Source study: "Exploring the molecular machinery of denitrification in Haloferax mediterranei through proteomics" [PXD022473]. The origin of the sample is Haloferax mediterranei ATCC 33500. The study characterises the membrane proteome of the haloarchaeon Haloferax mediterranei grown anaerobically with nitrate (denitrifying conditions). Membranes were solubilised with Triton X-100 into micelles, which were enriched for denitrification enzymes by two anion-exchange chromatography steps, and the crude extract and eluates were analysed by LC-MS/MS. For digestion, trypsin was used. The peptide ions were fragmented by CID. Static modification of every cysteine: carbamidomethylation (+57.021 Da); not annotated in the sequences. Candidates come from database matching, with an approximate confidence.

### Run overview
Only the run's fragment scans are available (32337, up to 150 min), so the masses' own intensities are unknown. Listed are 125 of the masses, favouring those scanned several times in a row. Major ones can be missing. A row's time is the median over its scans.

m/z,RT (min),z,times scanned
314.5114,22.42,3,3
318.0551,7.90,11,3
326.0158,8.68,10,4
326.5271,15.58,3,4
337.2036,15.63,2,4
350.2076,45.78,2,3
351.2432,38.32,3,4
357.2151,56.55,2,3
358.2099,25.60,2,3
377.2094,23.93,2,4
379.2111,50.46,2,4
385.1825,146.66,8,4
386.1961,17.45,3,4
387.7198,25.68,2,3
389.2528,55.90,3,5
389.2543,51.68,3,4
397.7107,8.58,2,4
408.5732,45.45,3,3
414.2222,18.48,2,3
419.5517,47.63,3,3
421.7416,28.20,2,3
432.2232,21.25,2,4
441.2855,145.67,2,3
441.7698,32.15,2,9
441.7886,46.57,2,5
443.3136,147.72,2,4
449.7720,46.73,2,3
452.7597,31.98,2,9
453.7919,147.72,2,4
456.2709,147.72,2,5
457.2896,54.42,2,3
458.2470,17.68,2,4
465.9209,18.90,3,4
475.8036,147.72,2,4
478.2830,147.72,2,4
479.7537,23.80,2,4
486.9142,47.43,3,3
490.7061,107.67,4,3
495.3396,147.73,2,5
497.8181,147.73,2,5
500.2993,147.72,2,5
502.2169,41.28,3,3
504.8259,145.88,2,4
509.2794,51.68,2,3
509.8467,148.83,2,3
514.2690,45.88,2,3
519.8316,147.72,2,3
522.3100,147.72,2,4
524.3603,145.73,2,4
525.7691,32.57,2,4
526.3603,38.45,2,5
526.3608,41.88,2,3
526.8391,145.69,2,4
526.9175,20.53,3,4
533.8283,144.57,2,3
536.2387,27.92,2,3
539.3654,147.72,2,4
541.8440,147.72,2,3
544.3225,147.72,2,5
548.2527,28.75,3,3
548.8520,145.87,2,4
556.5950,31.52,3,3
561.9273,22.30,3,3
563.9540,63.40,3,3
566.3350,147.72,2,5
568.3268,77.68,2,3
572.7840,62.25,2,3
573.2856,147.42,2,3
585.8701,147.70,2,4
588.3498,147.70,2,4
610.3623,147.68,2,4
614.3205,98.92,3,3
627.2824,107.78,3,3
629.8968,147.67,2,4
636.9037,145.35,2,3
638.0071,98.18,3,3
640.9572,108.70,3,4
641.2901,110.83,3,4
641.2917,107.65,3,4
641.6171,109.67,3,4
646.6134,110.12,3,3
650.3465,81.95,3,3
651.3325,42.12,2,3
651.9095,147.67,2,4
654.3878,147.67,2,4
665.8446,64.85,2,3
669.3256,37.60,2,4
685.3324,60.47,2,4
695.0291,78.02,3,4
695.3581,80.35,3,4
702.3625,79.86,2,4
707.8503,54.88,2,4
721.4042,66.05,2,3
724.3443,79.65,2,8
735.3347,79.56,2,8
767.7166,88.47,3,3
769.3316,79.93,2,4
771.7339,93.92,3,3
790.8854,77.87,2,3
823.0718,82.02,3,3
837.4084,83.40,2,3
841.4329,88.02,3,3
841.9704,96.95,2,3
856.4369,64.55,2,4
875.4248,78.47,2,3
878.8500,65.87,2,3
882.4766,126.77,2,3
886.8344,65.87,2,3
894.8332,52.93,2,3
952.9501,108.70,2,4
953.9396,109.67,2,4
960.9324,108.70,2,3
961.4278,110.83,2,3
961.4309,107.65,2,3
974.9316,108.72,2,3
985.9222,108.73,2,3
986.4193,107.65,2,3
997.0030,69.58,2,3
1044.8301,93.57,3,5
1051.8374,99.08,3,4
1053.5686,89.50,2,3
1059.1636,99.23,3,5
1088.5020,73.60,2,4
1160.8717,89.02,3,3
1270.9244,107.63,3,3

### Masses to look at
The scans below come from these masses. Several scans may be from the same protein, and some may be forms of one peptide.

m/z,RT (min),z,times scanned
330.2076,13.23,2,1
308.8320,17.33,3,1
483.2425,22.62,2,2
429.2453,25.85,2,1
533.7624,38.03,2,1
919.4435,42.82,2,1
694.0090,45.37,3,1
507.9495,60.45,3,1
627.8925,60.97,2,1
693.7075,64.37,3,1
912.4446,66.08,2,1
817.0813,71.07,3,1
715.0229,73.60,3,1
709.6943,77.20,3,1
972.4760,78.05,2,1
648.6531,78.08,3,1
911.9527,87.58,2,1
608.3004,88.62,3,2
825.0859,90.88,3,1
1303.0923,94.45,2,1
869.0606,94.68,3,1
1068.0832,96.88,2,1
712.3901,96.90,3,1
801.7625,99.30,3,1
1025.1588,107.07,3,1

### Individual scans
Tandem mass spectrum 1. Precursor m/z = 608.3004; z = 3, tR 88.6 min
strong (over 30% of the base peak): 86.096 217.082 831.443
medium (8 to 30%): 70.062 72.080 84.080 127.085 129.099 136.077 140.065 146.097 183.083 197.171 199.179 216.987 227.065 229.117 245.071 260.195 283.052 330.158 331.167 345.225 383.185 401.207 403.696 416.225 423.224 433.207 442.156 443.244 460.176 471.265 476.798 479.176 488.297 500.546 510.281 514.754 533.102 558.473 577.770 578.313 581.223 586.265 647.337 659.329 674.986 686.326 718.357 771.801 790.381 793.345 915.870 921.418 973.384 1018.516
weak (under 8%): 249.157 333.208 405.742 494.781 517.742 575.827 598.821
Interpretation: TDLIYAEDAIDDDLIK (strong, 90%)
Fragment assignments: 84.08 -> imm(K-NH3); 86.10 -> imm(L/I); 136.08 -> imm(Y); 217.08 -> b2; 260.20 -> y2; 416.23 -> y7^2; 443.24 -> b4; 479.18 -> internal YAED; 659.33 -> b6-H2O; 718.36 -> y6; 831.44 -> y7; 921.42 -> b8

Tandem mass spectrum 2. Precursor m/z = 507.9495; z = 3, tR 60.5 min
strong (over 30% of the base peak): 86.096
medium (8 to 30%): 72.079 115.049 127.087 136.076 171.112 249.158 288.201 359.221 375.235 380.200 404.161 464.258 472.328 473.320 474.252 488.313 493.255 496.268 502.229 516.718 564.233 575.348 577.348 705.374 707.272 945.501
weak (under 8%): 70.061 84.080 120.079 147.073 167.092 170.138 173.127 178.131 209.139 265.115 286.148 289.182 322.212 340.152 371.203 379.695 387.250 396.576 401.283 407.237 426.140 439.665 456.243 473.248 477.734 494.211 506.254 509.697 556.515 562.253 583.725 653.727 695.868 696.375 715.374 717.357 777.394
Interpretation: IGIGHVPASDSISLR (moderate, 75%)
Fragment assignments: 72.08 -> imm(V); 86.10 -> imm(L/I); 171.11 -> b2; 288.20 -> y2; 289.18 -> b6^2; 375.24 -> y3; 380.20 -> y7-H2O^2; 407.24 -> internal IGHV; 473.25 -> y9^2; 474.25 -> b10^2; 488.31 -> y4; 575.35 -> y5; 577.35 -> b6; 695.87 -> y14-H2O^2; 696.38 -> y14-NH3^2; 945.50 -> y9

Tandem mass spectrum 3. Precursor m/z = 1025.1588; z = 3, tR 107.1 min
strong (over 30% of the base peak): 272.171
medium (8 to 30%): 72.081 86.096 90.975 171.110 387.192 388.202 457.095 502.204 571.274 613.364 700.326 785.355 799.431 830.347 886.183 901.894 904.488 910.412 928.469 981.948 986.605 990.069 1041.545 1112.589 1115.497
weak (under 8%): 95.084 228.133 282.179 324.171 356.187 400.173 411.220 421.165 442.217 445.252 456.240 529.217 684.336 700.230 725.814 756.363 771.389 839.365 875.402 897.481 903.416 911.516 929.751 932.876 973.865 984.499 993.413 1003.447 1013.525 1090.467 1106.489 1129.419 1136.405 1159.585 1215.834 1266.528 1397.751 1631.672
Interpretation: SGIEDDNVYLCSPQVAAAAALEGEIIDPR (strong, 90%)
Fragment assignments: 72.08 -> imm(V); 86.10 -> imm(L/I); 228.13 -> internal QV; 272.17 -> y2; 387.19 -> b4; 613.36 -> y5; 799.43 -> y7; 830.35 -> b8; 904.49 -> y18^2; 928.47 -> y8; 984.50 -> y19^2; 993.41 -> b9; 1041.55 -> y9; 1106.49 -> b10; 1112.59 -> y10; 1266.53 -> b11

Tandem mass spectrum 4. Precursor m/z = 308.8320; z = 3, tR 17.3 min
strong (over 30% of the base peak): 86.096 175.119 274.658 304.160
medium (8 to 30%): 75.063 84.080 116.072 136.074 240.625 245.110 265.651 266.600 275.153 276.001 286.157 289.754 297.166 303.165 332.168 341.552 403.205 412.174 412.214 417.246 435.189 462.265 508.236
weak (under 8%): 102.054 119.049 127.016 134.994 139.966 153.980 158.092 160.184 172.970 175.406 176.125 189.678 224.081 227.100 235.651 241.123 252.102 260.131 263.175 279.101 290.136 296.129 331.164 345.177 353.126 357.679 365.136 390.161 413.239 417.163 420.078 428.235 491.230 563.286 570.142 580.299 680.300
Interpretation: TKDYLER (very strong, 99%)
Fragment assignments: 84.08 -> imm(K-NH3); 86.10 -> imm(L/I); 102.05 -> imm(E); 136.07 -> imm(Y); 158.09 -> y1-NH3; 175.12 -> y1; 304.16 -> y2; 345.18 -> b3; 403.21 -> y6-H2O^2; 412.21 -> y6^2; 417.25 -> y3; 508.24 -> b4; 563.29 -> y4-NH3; 580.30 -> y4

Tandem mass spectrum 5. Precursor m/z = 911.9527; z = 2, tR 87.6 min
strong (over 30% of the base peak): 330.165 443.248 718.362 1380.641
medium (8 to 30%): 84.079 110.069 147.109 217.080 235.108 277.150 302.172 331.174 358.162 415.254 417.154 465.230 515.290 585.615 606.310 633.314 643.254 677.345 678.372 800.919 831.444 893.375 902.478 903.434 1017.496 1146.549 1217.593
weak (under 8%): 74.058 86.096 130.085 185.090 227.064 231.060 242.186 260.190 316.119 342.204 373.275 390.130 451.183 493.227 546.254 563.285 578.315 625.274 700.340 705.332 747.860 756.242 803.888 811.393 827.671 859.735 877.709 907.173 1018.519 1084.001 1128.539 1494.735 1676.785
The same neutral mass as scan 1, in a different charge state. Shared peaks include that scan's b2, b4, y6 and y7.
Interpretation: TDLIYAEDAIDDDLIK (very strong, 99%)
Fragment assignments: 74.06 -> imm(T); 84.08 -> imm(K-NH3); 86.10 -> imm(L/I); 130.09 -> y1-NH3; 217.08 -> b2; 231.06 -> internal DD; 235.11 -> internal YA; 242.19 -> y2-H2O; 302.17 -> a3; 330.17 -> b3; 373.28 -> y3; 415.25 -> a4; 443.25 -> b4; 578.32 -> a5; 606.31 -> b5; 677.35 -> b6; 700.34 -> y6-H2O; 718.36 -> y6; 831.44 -> y7; 902.48 -> y8; 903.43 -> precursor-NH3^2; 1017.50 -> y9; 1128.54 -> y10-H2O; 1146.55 -> y10; 1217.59 -> y11; 1380.64 -> y12; 1676.79 -> b15

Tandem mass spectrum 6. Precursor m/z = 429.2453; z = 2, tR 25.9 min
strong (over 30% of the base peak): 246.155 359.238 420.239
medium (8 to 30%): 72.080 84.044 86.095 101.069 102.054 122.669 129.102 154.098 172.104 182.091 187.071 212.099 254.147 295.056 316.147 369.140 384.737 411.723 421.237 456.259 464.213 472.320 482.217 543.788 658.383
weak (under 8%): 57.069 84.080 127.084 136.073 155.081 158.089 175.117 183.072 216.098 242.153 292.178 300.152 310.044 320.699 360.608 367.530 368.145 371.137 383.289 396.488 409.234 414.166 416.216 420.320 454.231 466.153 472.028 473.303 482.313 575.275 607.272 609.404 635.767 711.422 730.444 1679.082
Interpretation: QAGEILAR (very strong, 99%)
Fragment assignments: 84.04 -> imm(E-H2O); 86.10 -> imm(L/I); 101.07 -> a1; 102.05 -> imm(E); 158.09 -> y1-NH3; 172.10 -> a2; 175.12 -> y1; 182.09 -> b2-H2O; 183.07 -> b2-NH3; 187.07 -> internal GE; 246.16 -> y2; 292.18 -> y5-H2O^2; 300.15 -> internal GEI; 359.24 -> y3; 369.14 -> b4-NH3; 420.24 -> precursor-H2O^2; 472.32 -> y4; 482.22 -> b5-NH3; 658.38 -> y6

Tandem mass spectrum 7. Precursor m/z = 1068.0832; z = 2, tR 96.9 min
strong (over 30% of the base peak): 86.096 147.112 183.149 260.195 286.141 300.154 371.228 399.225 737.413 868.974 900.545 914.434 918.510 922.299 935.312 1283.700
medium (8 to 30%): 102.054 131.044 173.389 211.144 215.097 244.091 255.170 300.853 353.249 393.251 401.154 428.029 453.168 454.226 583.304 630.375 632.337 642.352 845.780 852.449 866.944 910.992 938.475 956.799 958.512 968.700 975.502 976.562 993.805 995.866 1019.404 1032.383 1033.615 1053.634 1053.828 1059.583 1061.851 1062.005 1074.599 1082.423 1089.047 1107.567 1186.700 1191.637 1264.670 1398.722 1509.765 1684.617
Interpretation: IGEVPLQDPLGADISGEALLK (moderate, 80%)
Fragment assignments: 86.10 -> imm(L/I); 102.05 -> imm(E); 147.11 -> y1; 244.09 -> internal GAD; 260.20 -> y2; 300.15 -> b3; 371.23 -> a4; 399.23 -> b4; 454.23 -> internal PLQD; 630.38 -> y6; 642.35 -> y13^2; 737.41 -> b7; 852.45 -> b8; 868.97 -> y17^2; 918.51 -> y18^2; 1059.58 -> precursor-NH3^2; 1283.70 -> y13; 1398.72 -> y14; 1509.77 -> y15-NH3

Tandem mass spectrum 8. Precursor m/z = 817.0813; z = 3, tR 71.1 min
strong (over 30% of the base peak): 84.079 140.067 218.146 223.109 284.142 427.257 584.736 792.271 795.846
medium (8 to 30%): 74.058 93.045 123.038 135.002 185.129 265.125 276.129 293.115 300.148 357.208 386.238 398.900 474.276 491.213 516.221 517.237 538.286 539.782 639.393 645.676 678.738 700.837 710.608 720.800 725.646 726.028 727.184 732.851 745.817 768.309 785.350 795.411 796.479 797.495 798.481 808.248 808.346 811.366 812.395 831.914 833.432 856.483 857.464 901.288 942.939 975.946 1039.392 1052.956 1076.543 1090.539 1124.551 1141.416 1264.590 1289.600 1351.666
Interpretation: KVEQVLVGSCTN[+0.9840]GGYEDILPAAK (very weak, 30%)
Fragment assignments: 74.06 -> y1^2; 84.08 -> imm(K-NH3); 218.15 -> y2; 357.21 -> b3; 386.24 -> y4; 427.26 -> b8^2; 796.48 -> b7; 856.48 -> y8; 975.95 -> b18^2; 1076.54 -> y10

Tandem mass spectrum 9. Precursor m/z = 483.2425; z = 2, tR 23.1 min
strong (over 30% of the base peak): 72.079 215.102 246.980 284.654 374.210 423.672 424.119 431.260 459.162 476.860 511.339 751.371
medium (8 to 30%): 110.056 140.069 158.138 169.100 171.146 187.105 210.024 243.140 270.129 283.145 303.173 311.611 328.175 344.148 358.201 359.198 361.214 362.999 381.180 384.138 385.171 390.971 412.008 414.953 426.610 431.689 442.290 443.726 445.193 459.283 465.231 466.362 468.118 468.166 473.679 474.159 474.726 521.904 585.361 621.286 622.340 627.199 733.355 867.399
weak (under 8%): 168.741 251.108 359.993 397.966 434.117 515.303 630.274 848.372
Interpretation: VDETFAQR (strong, 90%)
Fragment assignments: 72.08 -> imm(V); 187.11 -> a2; 215.10 -> b2; 303.17 -> y2; 344.15 -> b3; 374.21 -> y3; 445.19 -> b4; 474.73 -> precursor-NH3^2; 622.34 -> y5; 733.36 -> y6-H2O; 751.37 -> y6

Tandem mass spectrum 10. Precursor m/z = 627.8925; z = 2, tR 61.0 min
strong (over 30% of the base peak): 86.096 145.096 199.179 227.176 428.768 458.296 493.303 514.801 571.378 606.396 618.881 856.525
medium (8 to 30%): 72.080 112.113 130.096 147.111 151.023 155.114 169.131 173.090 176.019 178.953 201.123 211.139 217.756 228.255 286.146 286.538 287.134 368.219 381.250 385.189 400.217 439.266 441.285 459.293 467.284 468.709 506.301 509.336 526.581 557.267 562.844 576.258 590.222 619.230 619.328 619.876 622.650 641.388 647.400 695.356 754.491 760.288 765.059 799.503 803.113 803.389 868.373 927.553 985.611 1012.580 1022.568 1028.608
Interpretation: ILTAGGK[+43.0058]LPLTK (strong, 90%)
Fragment assignments: 86.10 -> imm(L/I); 145.10 -> internal TA-CO; 147.11 -> y1; 173.09 -> internal TA; 199.18 -> a2; 227.18 -> b2; 287.13 -> internal TAGG; 381.25 -> b4-H2O; 428.77 -> y8^2; 439.27 -> b9-NH3^2; 458.30 -> y4; 506.30 -> y10-NH3^2; 514.80 -> y10^2; 562.84 -> y11-NH3^2; 571.38 -> y5; 618.88 -> precursor-H2O^2; 799.50 -> y7; 856.53 -> y8; 927.55 -> y9; 1028.61 -> y10

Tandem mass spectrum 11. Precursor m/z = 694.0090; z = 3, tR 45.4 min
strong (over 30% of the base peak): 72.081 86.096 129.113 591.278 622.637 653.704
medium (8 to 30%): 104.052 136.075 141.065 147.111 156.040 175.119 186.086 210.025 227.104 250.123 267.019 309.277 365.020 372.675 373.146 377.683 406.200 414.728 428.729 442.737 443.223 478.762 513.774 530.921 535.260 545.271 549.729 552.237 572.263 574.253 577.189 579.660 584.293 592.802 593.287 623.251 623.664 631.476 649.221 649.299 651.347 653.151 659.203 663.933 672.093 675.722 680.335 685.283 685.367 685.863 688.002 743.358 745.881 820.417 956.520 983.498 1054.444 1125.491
Interpretation: AK[+43.0058]EAGSGVLVAGENYGQGSSR (weak, 45%); alternatively [+43.0058]-AKEAGSGVLVAGENYGQGSSR (weak, 40%)
Same sequence; the site is what is uncertain.
Fragment assignments (top candidate): 72.08 -> imm(V); 86.10 -> imm(L/I); 129.11 -> imm(R); 136.08 -> imm(Y); 175.12 -> y1; 377.68 -> y7^2; 406.20 -> y4; 428.73 -> b9^2; 443.22 -> b4; 513.77 -> b11^2; 574.25 -> y6-NH3; 591.28 -> y6; 688.00 -> precursor-H2O^3; 743.36 -> b8; 1054.44 -> y10; 1125.49 -> y11

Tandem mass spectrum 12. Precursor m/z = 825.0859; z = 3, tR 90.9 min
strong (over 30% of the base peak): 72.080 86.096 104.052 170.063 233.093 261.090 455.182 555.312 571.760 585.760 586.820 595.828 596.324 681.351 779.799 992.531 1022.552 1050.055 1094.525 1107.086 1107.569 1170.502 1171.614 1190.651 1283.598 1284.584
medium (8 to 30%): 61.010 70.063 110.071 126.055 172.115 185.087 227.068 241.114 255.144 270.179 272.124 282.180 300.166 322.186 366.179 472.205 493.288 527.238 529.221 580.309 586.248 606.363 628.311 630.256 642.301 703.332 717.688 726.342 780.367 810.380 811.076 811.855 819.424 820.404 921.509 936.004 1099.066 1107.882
Interpretation: MEDNITTDHIIPATSDILK[+43.0058]FR (strong, 90%)
Fragment assignments: 70.06 -> imm(P); 86.10 -> imm(L/I); 104.05 -> imm(M); 110.07 -> imm(H); 233.09 -> a2; 261.09 -> b2; 282.18 -> internal IPA; 322.19 -> y2; 366.18 -> internal DHI; 472.21 -> internal EDNI; 493.29 -> y3; 529.22 -> b9^2; 585.76 -> b10^2; 586.82 -> y10-H2O^2; 595.83 -> y10^2; 596.32 -> y10^2 isotope; 606.36 -> y4; 642.30 -> b11^2; 726.34 -> b13^2; 819.42 -> precursor-NH3^3; 921.51 -> y7; 936.00 -> y16^2; 992.53 -> y17^2; 1022.55 -> y8; 1107.09 -> y19^2; 1170.50 -> b10; 1171.61 -> y20^2; 1190.65 -> y10; 1283.60 -> b11

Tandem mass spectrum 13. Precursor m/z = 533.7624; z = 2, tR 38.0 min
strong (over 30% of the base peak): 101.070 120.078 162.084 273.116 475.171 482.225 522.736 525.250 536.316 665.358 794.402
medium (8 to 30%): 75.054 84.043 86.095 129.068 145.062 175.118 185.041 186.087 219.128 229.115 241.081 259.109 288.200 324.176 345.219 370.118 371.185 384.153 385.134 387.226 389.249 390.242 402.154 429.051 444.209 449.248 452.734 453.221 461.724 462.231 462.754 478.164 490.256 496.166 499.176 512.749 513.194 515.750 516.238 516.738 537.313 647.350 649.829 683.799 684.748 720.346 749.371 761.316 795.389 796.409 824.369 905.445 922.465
Interpretation: SGQEEFTIR (very strong, 99%)
Fragment assignments: 84.04 -> imm(E-H2O); 86.10 -> imm(L/I); 101.07 -> imm(Q); 120.08 -> imm(F); 145.06 -> b2; 175.12 -> y1; 186.09 -> internal GQ; 273.12 -> b3; 288.20 -> y2; 324.18 -> y5-H2O^2; 384.15 -> b4-H2O; 385.13 -> b4-NH3; 389.25 -> y3; 402.15 -> b4; 452.73 -> y7-H2O^2; 453.22 -> y7-NH3^2; 513.19 -> b5-H2O; 525.25 -> precursor-NH3^2; 536.32 -> y4; 647.35 -> y5-H2O; 665.36 -> y5; 761.32 -> b7-H2O; 794.40 -> y6; 905.45 -> y7-NH3; 922.47 -> y7

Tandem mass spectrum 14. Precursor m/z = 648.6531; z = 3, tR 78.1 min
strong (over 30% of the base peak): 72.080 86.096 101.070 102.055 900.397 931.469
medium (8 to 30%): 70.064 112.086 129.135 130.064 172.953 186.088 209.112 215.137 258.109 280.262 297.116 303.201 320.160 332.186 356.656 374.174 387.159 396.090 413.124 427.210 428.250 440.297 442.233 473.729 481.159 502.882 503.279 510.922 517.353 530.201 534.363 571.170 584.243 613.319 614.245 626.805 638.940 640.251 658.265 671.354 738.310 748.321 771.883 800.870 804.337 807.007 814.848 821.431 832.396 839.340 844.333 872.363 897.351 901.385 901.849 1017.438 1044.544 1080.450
Interpretation: LEQGDDIEIVDDVAEGVK (strong, 90%)
Fragment assignments: 72.08 -> imm(V); 86.10 -> imm(L/I); 101.07 -> imm(Q); 102.06 -> imm(E); 215.14 -> a2; 258.11 -> internal AEG; 303.20 -> y3; 503.28 -> y5; 640.25 -> b6-H2O; 658.27 -> b6; 832.40 -> y8; 900.40 -> b8; 931.47 -> y9; 1044.54 -> y10

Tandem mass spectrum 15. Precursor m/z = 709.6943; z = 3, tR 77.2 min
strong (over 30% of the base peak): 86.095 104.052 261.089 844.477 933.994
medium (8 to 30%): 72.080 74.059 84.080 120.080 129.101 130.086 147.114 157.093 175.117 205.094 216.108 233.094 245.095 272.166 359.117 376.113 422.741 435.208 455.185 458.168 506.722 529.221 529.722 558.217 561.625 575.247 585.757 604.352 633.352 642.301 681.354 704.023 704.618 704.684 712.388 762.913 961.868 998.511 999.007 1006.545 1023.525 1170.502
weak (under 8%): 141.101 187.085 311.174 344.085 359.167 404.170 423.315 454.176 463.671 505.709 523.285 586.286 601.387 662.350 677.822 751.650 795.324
Against scan 12, the neutral mass is about 346.17 Da lighter. Shared peaks include that scan's b2, b9^2, b10, b10^2 and b11^2. Shifted by that mass, divided by the ion's charge: scan 12's y3 to 147.11 (y1 here), y10 to 844.48 (y8 here), y10^2 to 422.74 (y8^2 here), y16^2 to 762.91 (y14^2 here), y19^2 to 933.99 (y17^2 here).
Interpretation: MEDNITTDHIIPATSDILK (very strong, 99%)
Fragment assignments: 74.06 -> y1^2; 84.08 -> imm(K-NH3); 86.10 -> imm(L/I); 104.05 -> imm(M); 129.10 -> y1-H2O; 130.09 -> y1-NH3; 147.11 -> y1; 233.09 -> a2; 261.09 -> b2; 359.12 -> internal EDN; 376.11 -> b3; 422.74 -> y8^2; 455.19 -> internal TTDH; 529.22 -> b9^2; 529.72 -> b9^2 isotope; 585.76 -> b10^2; 604.35 -> y11^2; 642.30 -> b11^2; 704.02 -> precursor-NH3^3; 712.39 -> y13^2; 762.91 -> y14^2; 844.48 -> y8; 933.99 -> y17^2; 998.51 -> y18^2; 999.01 -> y18^2 isotope; 1170.50 -> b10

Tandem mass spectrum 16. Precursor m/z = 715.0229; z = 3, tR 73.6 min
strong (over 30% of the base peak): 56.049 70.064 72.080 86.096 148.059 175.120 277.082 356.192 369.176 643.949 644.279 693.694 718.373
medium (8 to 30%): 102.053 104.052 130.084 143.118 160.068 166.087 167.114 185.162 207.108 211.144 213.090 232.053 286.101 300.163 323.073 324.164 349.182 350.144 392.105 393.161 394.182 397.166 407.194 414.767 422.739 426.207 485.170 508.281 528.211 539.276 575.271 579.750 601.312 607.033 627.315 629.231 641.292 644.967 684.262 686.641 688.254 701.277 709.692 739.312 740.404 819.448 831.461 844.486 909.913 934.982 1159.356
Compared with scan 15, this peptide measures about 15.99 Da heavier. The peaks in common include that scan's y8 and y8^2. Moved by the same mass: scan 15's b2 to 277.08, b3 to 392.11.
Interpretation: M[+15.9949]EDNITTDHIIPATSDILK (weak, 60%)
Fragment assignments: 70.06 -> imm(P); 86.10 -> imm(L/I); 102.05 -> imm(E); 104.05 -> imm(M); 130.08 -> y1-NH3; 277.08 -> b2; 392.11 -> b3; 422.74 -> y8^2; 528.21 -> b9-H2O^2; 641.29 -> b11-H2O^2; 819.45 -> y15^2; 844.49 -> y8

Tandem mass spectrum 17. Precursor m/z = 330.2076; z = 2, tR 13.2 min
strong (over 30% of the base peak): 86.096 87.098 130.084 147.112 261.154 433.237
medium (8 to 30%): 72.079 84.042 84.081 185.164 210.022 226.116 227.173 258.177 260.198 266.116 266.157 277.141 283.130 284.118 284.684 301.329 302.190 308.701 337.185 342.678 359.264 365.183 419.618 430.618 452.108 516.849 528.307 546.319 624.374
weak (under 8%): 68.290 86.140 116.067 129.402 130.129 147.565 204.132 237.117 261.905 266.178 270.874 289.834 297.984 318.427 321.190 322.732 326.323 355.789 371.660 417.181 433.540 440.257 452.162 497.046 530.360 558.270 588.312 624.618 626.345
Compared with scan 10, the neutral mass is about 595.37 Da lighter. Recurring here: scan 10's b2 and y1. Moved by the same mass: scan 10's y7 to 204.13 (y2 here), y8 to 261.15 (y3 here), y10 to 433.24 (y5 here).
Interpretation: ILTAGGK (strong, 95%)
Fragment assignments: 84.08 -> imm(K-NH3); 86.10 -> imm(L/I); 130.08 -> y1-NH3; 147.11 -> y1; 204.13 -> y2; 227.17 -> b2; 261.15 -> y3; 433.24 -> y5; 528.31 -> y6-H2O; 546.32 -> y6

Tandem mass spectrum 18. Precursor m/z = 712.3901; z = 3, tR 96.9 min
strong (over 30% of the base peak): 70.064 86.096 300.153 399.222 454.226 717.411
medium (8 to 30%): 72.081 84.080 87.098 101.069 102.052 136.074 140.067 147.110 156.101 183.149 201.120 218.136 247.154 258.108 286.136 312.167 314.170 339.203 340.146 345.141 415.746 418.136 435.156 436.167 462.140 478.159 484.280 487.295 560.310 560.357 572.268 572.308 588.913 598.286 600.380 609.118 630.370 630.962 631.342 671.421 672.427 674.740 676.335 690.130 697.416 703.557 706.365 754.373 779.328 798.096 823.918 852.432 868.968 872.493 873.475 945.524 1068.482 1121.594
Interpretation: IGEVPLQDPLGADISGEALLK (strong, 90%)
Fragment assignments: 70.06 -> imm(P); 72.08 -> imm(V); 84.08 -> imm(K-NH3); 86.10 -> imm(L/I); 87.10 -> imm(L/I) isotope; 101.07 -> imm(Q); 147.11 -> y1; 258.11 -> internal GEA; 286.14 -> internal GEV; 300.15 -> b3; 314.17 -> internal EAL; 345.14 -> internal SGEA; 399.22 -> b4; 415.75 -> y8^2; 454.23 -> internal PLQD; 630.37 -> y6; 717.41 -> y7; 852.43 -> b8; 868.97 -> y17^2; 945.52 -> y9

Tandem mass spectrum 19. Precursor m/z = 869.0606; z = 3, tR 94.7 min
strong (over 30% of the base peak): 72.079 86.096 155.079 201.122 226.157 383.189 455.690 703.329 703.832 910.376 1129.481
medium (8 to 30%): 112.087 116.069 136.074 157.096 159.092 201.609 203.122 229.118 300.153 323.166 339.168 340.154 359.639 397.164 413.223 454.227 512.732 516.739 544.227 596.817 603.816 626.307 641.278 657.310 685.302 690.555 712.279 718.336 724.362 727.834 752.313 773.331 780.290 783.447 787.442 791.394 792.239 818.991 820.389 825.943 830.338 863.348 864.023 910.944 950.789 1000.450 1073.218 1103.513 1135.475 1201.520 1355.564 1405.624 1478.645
Interpretation: DLADELDDLEAPGVELPDEYDGSK (strong, 90%)
Fragment assignments: 72.08 -> imm(V); 86.10 -> imm(L/I); 136.07 -> imm(Y); 201.12 -> a2; 229.12 -> b2; 300.15 -> b3; 383.19 -> internal PGVE; 455.69 -> y8^2; 544.23 -> b5; 657.31 -> b6; 703.33 -> y13^2; 703.83 -> y13^2 isotope; 910.38 -> y8; 1000.45 -> b9; 1129.48 -> b10; 1135.48 -> y10-NH3; 1405.62 -> y13

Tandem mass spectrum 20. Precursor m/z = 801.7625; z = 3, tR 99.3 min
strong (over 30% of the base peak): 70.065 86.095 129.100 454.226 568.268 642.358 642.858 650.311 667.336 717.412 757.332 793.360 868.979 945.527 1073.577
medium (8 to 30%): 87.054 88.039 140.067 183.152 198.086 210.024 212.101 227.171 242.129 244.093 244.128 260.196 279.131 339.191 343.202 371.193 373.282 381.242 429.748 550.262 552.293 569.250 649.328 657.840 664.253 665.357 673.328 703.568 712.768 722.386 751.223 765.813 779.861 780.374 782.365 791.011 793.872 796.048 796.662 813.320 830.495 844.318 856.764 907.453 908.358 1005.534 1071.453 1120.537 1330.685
Compared with scan 18, this peptide measures about 268.12 Da heavier. The peaks in common include that scan's y7, y9 and y17^2. Shifted by that mass: scan 18's b3 to 568.27 (b6 here), b4 to 667.34 (b7 here).
Interpretation: GPNIGEVPLQDPLGADISGEALLK (strong, 90%)
Fragment assignments: 70.07 -> imm(P); 86.10 -> imm(L/I); 87.05 -> imm(N); 88.04 -> imm(D); 129.10 -> y1-H2O; 244.09 -> internal GAD; 260.20 -> y2; 371.19 -> internal GEAL; 373.28 -> y3; 454.23 -> internal PLQD; 550.26 -> b6-H2O; 568.27 -> b6; 642.36 -> y13^2; 642.86 -> y13^2 isotope; 649.33 -> b7-H2O; 650.31 -> b7-NH3; 667.34 -> b7; 717.41 -> y7; 830.50 -> y8; 868.98 -> y17^2; 945.53 -> y9; 1005.53 -> b10; 1073.58 -> y11; 1330.69 -> b13

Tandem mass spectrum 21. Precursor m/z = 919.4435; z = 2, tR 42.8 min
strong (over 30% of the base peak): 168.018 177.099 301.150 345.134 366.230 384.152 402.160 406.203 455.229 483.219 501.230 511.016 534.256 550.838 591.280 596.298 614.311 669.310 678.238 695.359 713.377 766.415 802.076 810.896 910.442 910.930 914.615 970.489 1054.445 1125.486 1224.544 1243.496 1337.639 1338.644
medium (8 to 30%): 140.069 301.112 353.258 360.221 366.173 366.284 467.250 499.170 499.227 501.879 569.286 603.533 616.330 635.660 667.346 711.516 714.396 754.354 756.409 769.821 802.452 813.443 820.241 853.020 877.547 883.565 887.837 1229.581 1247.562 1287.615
Interpretation: EAGSGVLVAGENYGQGSSR (very strong, 99%)
Fragment assignments: 301.11 -> internal GEN; 301.15 -> internal GSGV; 345.13 -> b4; 384.15 -> b5-H2O; 402.16 -> b5; 406.20 -> y4; 483.22 -> b6-H2O; 499.23 -> y9^2; 501.23 -> b6; 534.26 -> y5; 591.28 -> y6; 596.30 -> b7-H2O; 614.31 -> b7; 669.31 -> y13^2; 695.36 -> b8-H2O; 713.38 -> b8; 754.35 -> y7; 766.42 -> b9-H2O; 810.90 -> y17-NH3^2; 910.44 -> precursor-H2O^2; 910.93 -> precursor-NH3^2; 970.49 -> b11; 1054.45 -> y10; 1125.49 -> y11; 1224.54 -> y12; 1229.58 -> b13-H2O; 1247.56 -> b13; 1337.64 -> y13; 1338.64 -> y13 isotope

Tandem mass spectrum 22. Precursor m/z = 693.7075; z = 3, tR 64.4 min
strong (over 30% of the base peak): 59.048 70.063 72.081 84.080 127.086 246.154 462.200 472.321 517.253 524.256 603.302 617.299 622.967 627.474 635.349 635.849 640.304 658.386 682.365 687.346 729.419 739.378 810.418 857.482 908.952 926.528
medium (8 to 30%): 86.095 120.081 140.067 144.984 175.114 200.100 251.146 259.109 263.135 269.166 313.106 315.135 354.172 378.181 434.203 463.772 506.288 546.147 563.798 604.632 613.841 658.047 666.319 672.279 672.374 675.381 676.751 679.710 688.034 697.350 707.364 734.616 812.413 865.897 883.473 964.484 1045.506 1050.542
Relative to scan 6, this peptide measures about 1221.62 Da heavier. Recurring here: scan 6's y2, y4 and y6.
Interpretation: HLEM[+15.9949]IVAPGSK[+43.0058]QAGEILAR (strong, 90%)
Fragment assignments: 70.06 -> imm(P); 72.08 -> imm(V); 86.10 -> imm(L/I); 246.15 -> y2; 251.15 -> b2; 472.32 -> y4; 506.29 -> y9-NH3^2; 517.25 -> b10-H2O^2; 603.30 -> b11-NH3^2; 635.35 -> y12^2; 640.30 -> b5; 658.39 -> y6; 675.38 -> b6-CH4SO; 688.03 -> precursor-NH3^3; 729.42 -> y7; 739.38 -> b6; 810.42 -> b7; 857.48 -> y8; 908.95 -> b17-NH3^2; 964.48 -> b9

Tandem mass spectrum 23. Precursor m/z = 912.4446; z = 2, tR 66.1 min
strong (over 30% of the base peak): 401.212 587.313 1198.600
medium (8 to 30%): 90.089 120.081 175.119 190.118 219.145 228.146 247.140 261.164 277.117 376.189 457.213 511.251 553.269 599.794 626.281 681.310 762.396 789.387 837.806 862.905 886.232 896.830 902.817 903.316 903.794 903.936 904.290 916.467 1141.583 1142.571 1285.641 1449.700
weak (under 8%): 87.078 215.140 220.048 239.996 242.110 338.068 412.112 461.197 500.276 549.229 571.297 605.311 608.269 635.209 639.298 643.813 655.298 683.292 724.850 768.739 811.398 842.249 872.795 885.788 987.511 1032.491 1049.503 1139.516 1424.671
Interpretation: VFEYSGPGAESLSVPER (very strong, 99%)
Fragment assignments: 120.08 -> imm(F); 175.12 -> y1; 219.15 -> a2; 247.14 -> b2; 277.12 -> internal FE; 376.19 -> b3; 401.21 -> y3; 500.28 -> y4; 571.30 -> y11^2; 587.31 -> y5; 608.27 -> b5-H2O; 626.28 -> b5; 683.29 -> b6; 724.85 -> y14^2; 789.39 -> y15^2; 862.91 -> y16^2; 903.94 -> precursor-NH3^2; 916.47 -> y8; 987.51 -> y9; 1141.58 -> y11; 1198.60 -> y12; 1285.64 -> y13

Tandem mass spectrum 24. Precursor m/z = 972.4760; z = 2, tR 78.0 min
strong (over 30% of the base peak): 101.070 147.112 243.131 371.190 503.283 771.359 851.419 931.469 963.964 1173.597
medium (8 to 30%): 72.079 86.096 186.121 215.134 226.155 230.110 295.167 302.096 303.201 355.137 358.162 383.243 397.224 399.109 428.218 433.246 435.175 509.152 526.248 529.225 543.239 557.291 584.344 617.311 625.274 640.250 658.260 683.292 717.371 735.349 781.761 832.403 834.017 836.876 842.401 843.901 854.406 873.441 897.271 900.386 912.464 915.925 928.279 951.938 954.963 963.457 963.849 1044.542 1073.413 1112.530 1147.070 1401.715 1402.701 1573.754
Same neutral mass as scan 14, at another charge and at about the same time. Shared peaks include that scan's b6, b8, y3, y5, y8, y9 and y10.
Interpretation: LEQGDDIEIVDDVAEGVK (very strong, 99%)
Fragment assignments: 72.08 -> imm(V); 86.10 -> imm(L/I); 101.07 -> imm(Q); 147.11 -> y1; 243.13 -> b2; 303.20 -> y3; 358.16 -> internal DIE; 371.19 -> b3; 428.22 -> b4; 503.28 -> y5; 543.24 -> b5; 584.34 -> y6-H2O; 640.25 -> b6-H2O; 658.26 -> b6; 717.37 -> y7; 771.36 -> b7; 832.40 -> y8; 842.40 -> y16-H2O^2; 851.42 -> y16^2; 900.39 -> b8; 915.93 -> y17^2; 931.47 -> y9; 963.46 -> precursor-H2O^2; 963.96 -> precursor-NH3^2; 1044.54 -> y10; 1112.53 -> b10; 1173.60 -> y11; 1401.72 -> y13; 1573.75 -> y15

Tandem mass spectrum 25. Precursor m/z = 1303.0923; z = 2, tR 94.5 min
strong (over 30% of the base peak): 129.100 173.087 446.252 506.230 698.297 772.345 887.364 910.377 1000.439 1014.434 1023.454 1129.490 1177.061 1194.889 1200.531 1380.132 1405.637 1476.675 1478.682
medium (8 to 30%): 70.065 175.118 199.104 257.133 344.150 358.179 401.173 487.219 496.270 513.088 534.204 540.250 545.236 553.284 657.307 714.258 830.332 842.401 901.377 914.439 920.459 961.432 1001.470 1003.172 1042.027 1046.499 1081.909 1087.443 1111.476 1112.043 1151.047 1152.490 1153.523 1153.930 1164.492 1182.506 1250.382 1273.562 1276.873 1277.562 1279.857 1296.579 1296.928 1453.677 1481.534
The same neutral mass as scan 19, at another charge and at about the same time. The peaks in common include scan 19's b6, b9, b10, y8 and y13.
Interpretation: DLADELDDLEAPGVELPDEYDGSK (strong, 90%)
Fragment assignments: 70.07 -> imm(P); 129.10 -> y1-H2O; 657.31 -> b6; 698.30 -> y6; 772.35 -> b7; 887.36 -> b8; 910.38 -> y8; 1000.44 -> b9; 1023.45 -> y9; 1111.48 -> b10-H2O; 1129.49 -> b10; 1152.49 -> y10; 1153.52 -> y21^2; 1182.51 -> b11-H2O; 1200.53 -> b11; 1405.64 -> y13; 1453.68 -> b14; 1476.68 -> y14

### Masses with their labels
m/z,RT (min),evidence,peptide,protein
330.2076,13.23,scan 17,ILTAGGK,citB
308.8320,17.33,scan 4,TKDYLER,citB
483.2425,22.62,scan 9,VDETFAQR,citB
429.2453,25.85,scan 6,QAGEILAR,citB
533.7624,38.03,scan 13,SGQEEFTIR,citB
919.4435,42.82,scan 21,EAGSGVLVAGENYGQGSSR,citB
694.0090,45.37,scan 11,AK[+43.0058]EAGSGVLVAGENYGQGSSR (site uncertain),citB
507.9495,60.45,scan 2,IGIGHVPASDSISLR (uncertain),"citB, if the peptide is right"
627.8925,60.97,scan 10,ILTAGGK[+43.0058]LPLTK,citB
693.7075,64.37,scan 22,HLEM[+15.9949]IVAPGSK[+43.0058]QAGEILAR,citB
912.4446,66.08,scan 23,VFEYSGPGAESLSVPER,citB
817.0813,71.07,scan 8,KVEQVLVGSCTN[+0.9840]GGYEDILPAAK (only a guess),"citB, if the peptide is right"
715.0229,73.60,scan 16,M[+15.9949]EDNITTDHIIPATSDILK (uncertain),"citB, if the peptide is right"
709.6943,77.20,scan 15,MEDNITTDHIIPATSDILK,citB
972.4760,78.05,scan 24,LEQGDDIEIVDDVAEGVK,citB
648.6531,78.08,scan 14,LEQGDDIEIVDDVAEGVK,citB
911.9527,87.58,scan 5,TDLIYAEDAIDDDLIK,citB
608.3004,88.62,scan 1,TDLIYAEDAIDDDLIK,citB
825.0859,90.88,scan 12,MEDNITTDHIIPATSDILK[+43.0058]FR,citB
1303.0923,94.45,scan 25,DLADELDDLEAPGVELPDEYDGSK,citB
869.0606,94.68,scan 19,DLADELDDLEAPGVELPDEYDGSK,citB
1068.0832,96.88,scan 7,IGEVPLQDPLGADISGEALLK (uncertain),"citB, if the peptide is right"
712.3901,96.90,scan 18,IGEVPLQDPLGADISGEALLK,citB
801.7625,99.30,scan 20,GPNIGEVPLQDPLGADISGEALLK,citB
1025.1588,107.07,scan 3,SGIEDDNVYLCSPQVAAAAALEGEIIDPR,citB

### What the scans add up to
- Scans 1, 3, 4, 5, 6, 9, 10, 11, 12, 13, 14, 15, 17, 18, 19, 20, 21, 22, 23, 24 and 25: 18 peptides of Aconitate hydratase (citB, I3R681). These scans cover residues 191-207, 230-236, 320-338, 385-498, 512-540, 586-612 and 632-643 of its 655 residues. Scans 2, 7, 8 and 16 may belong here too.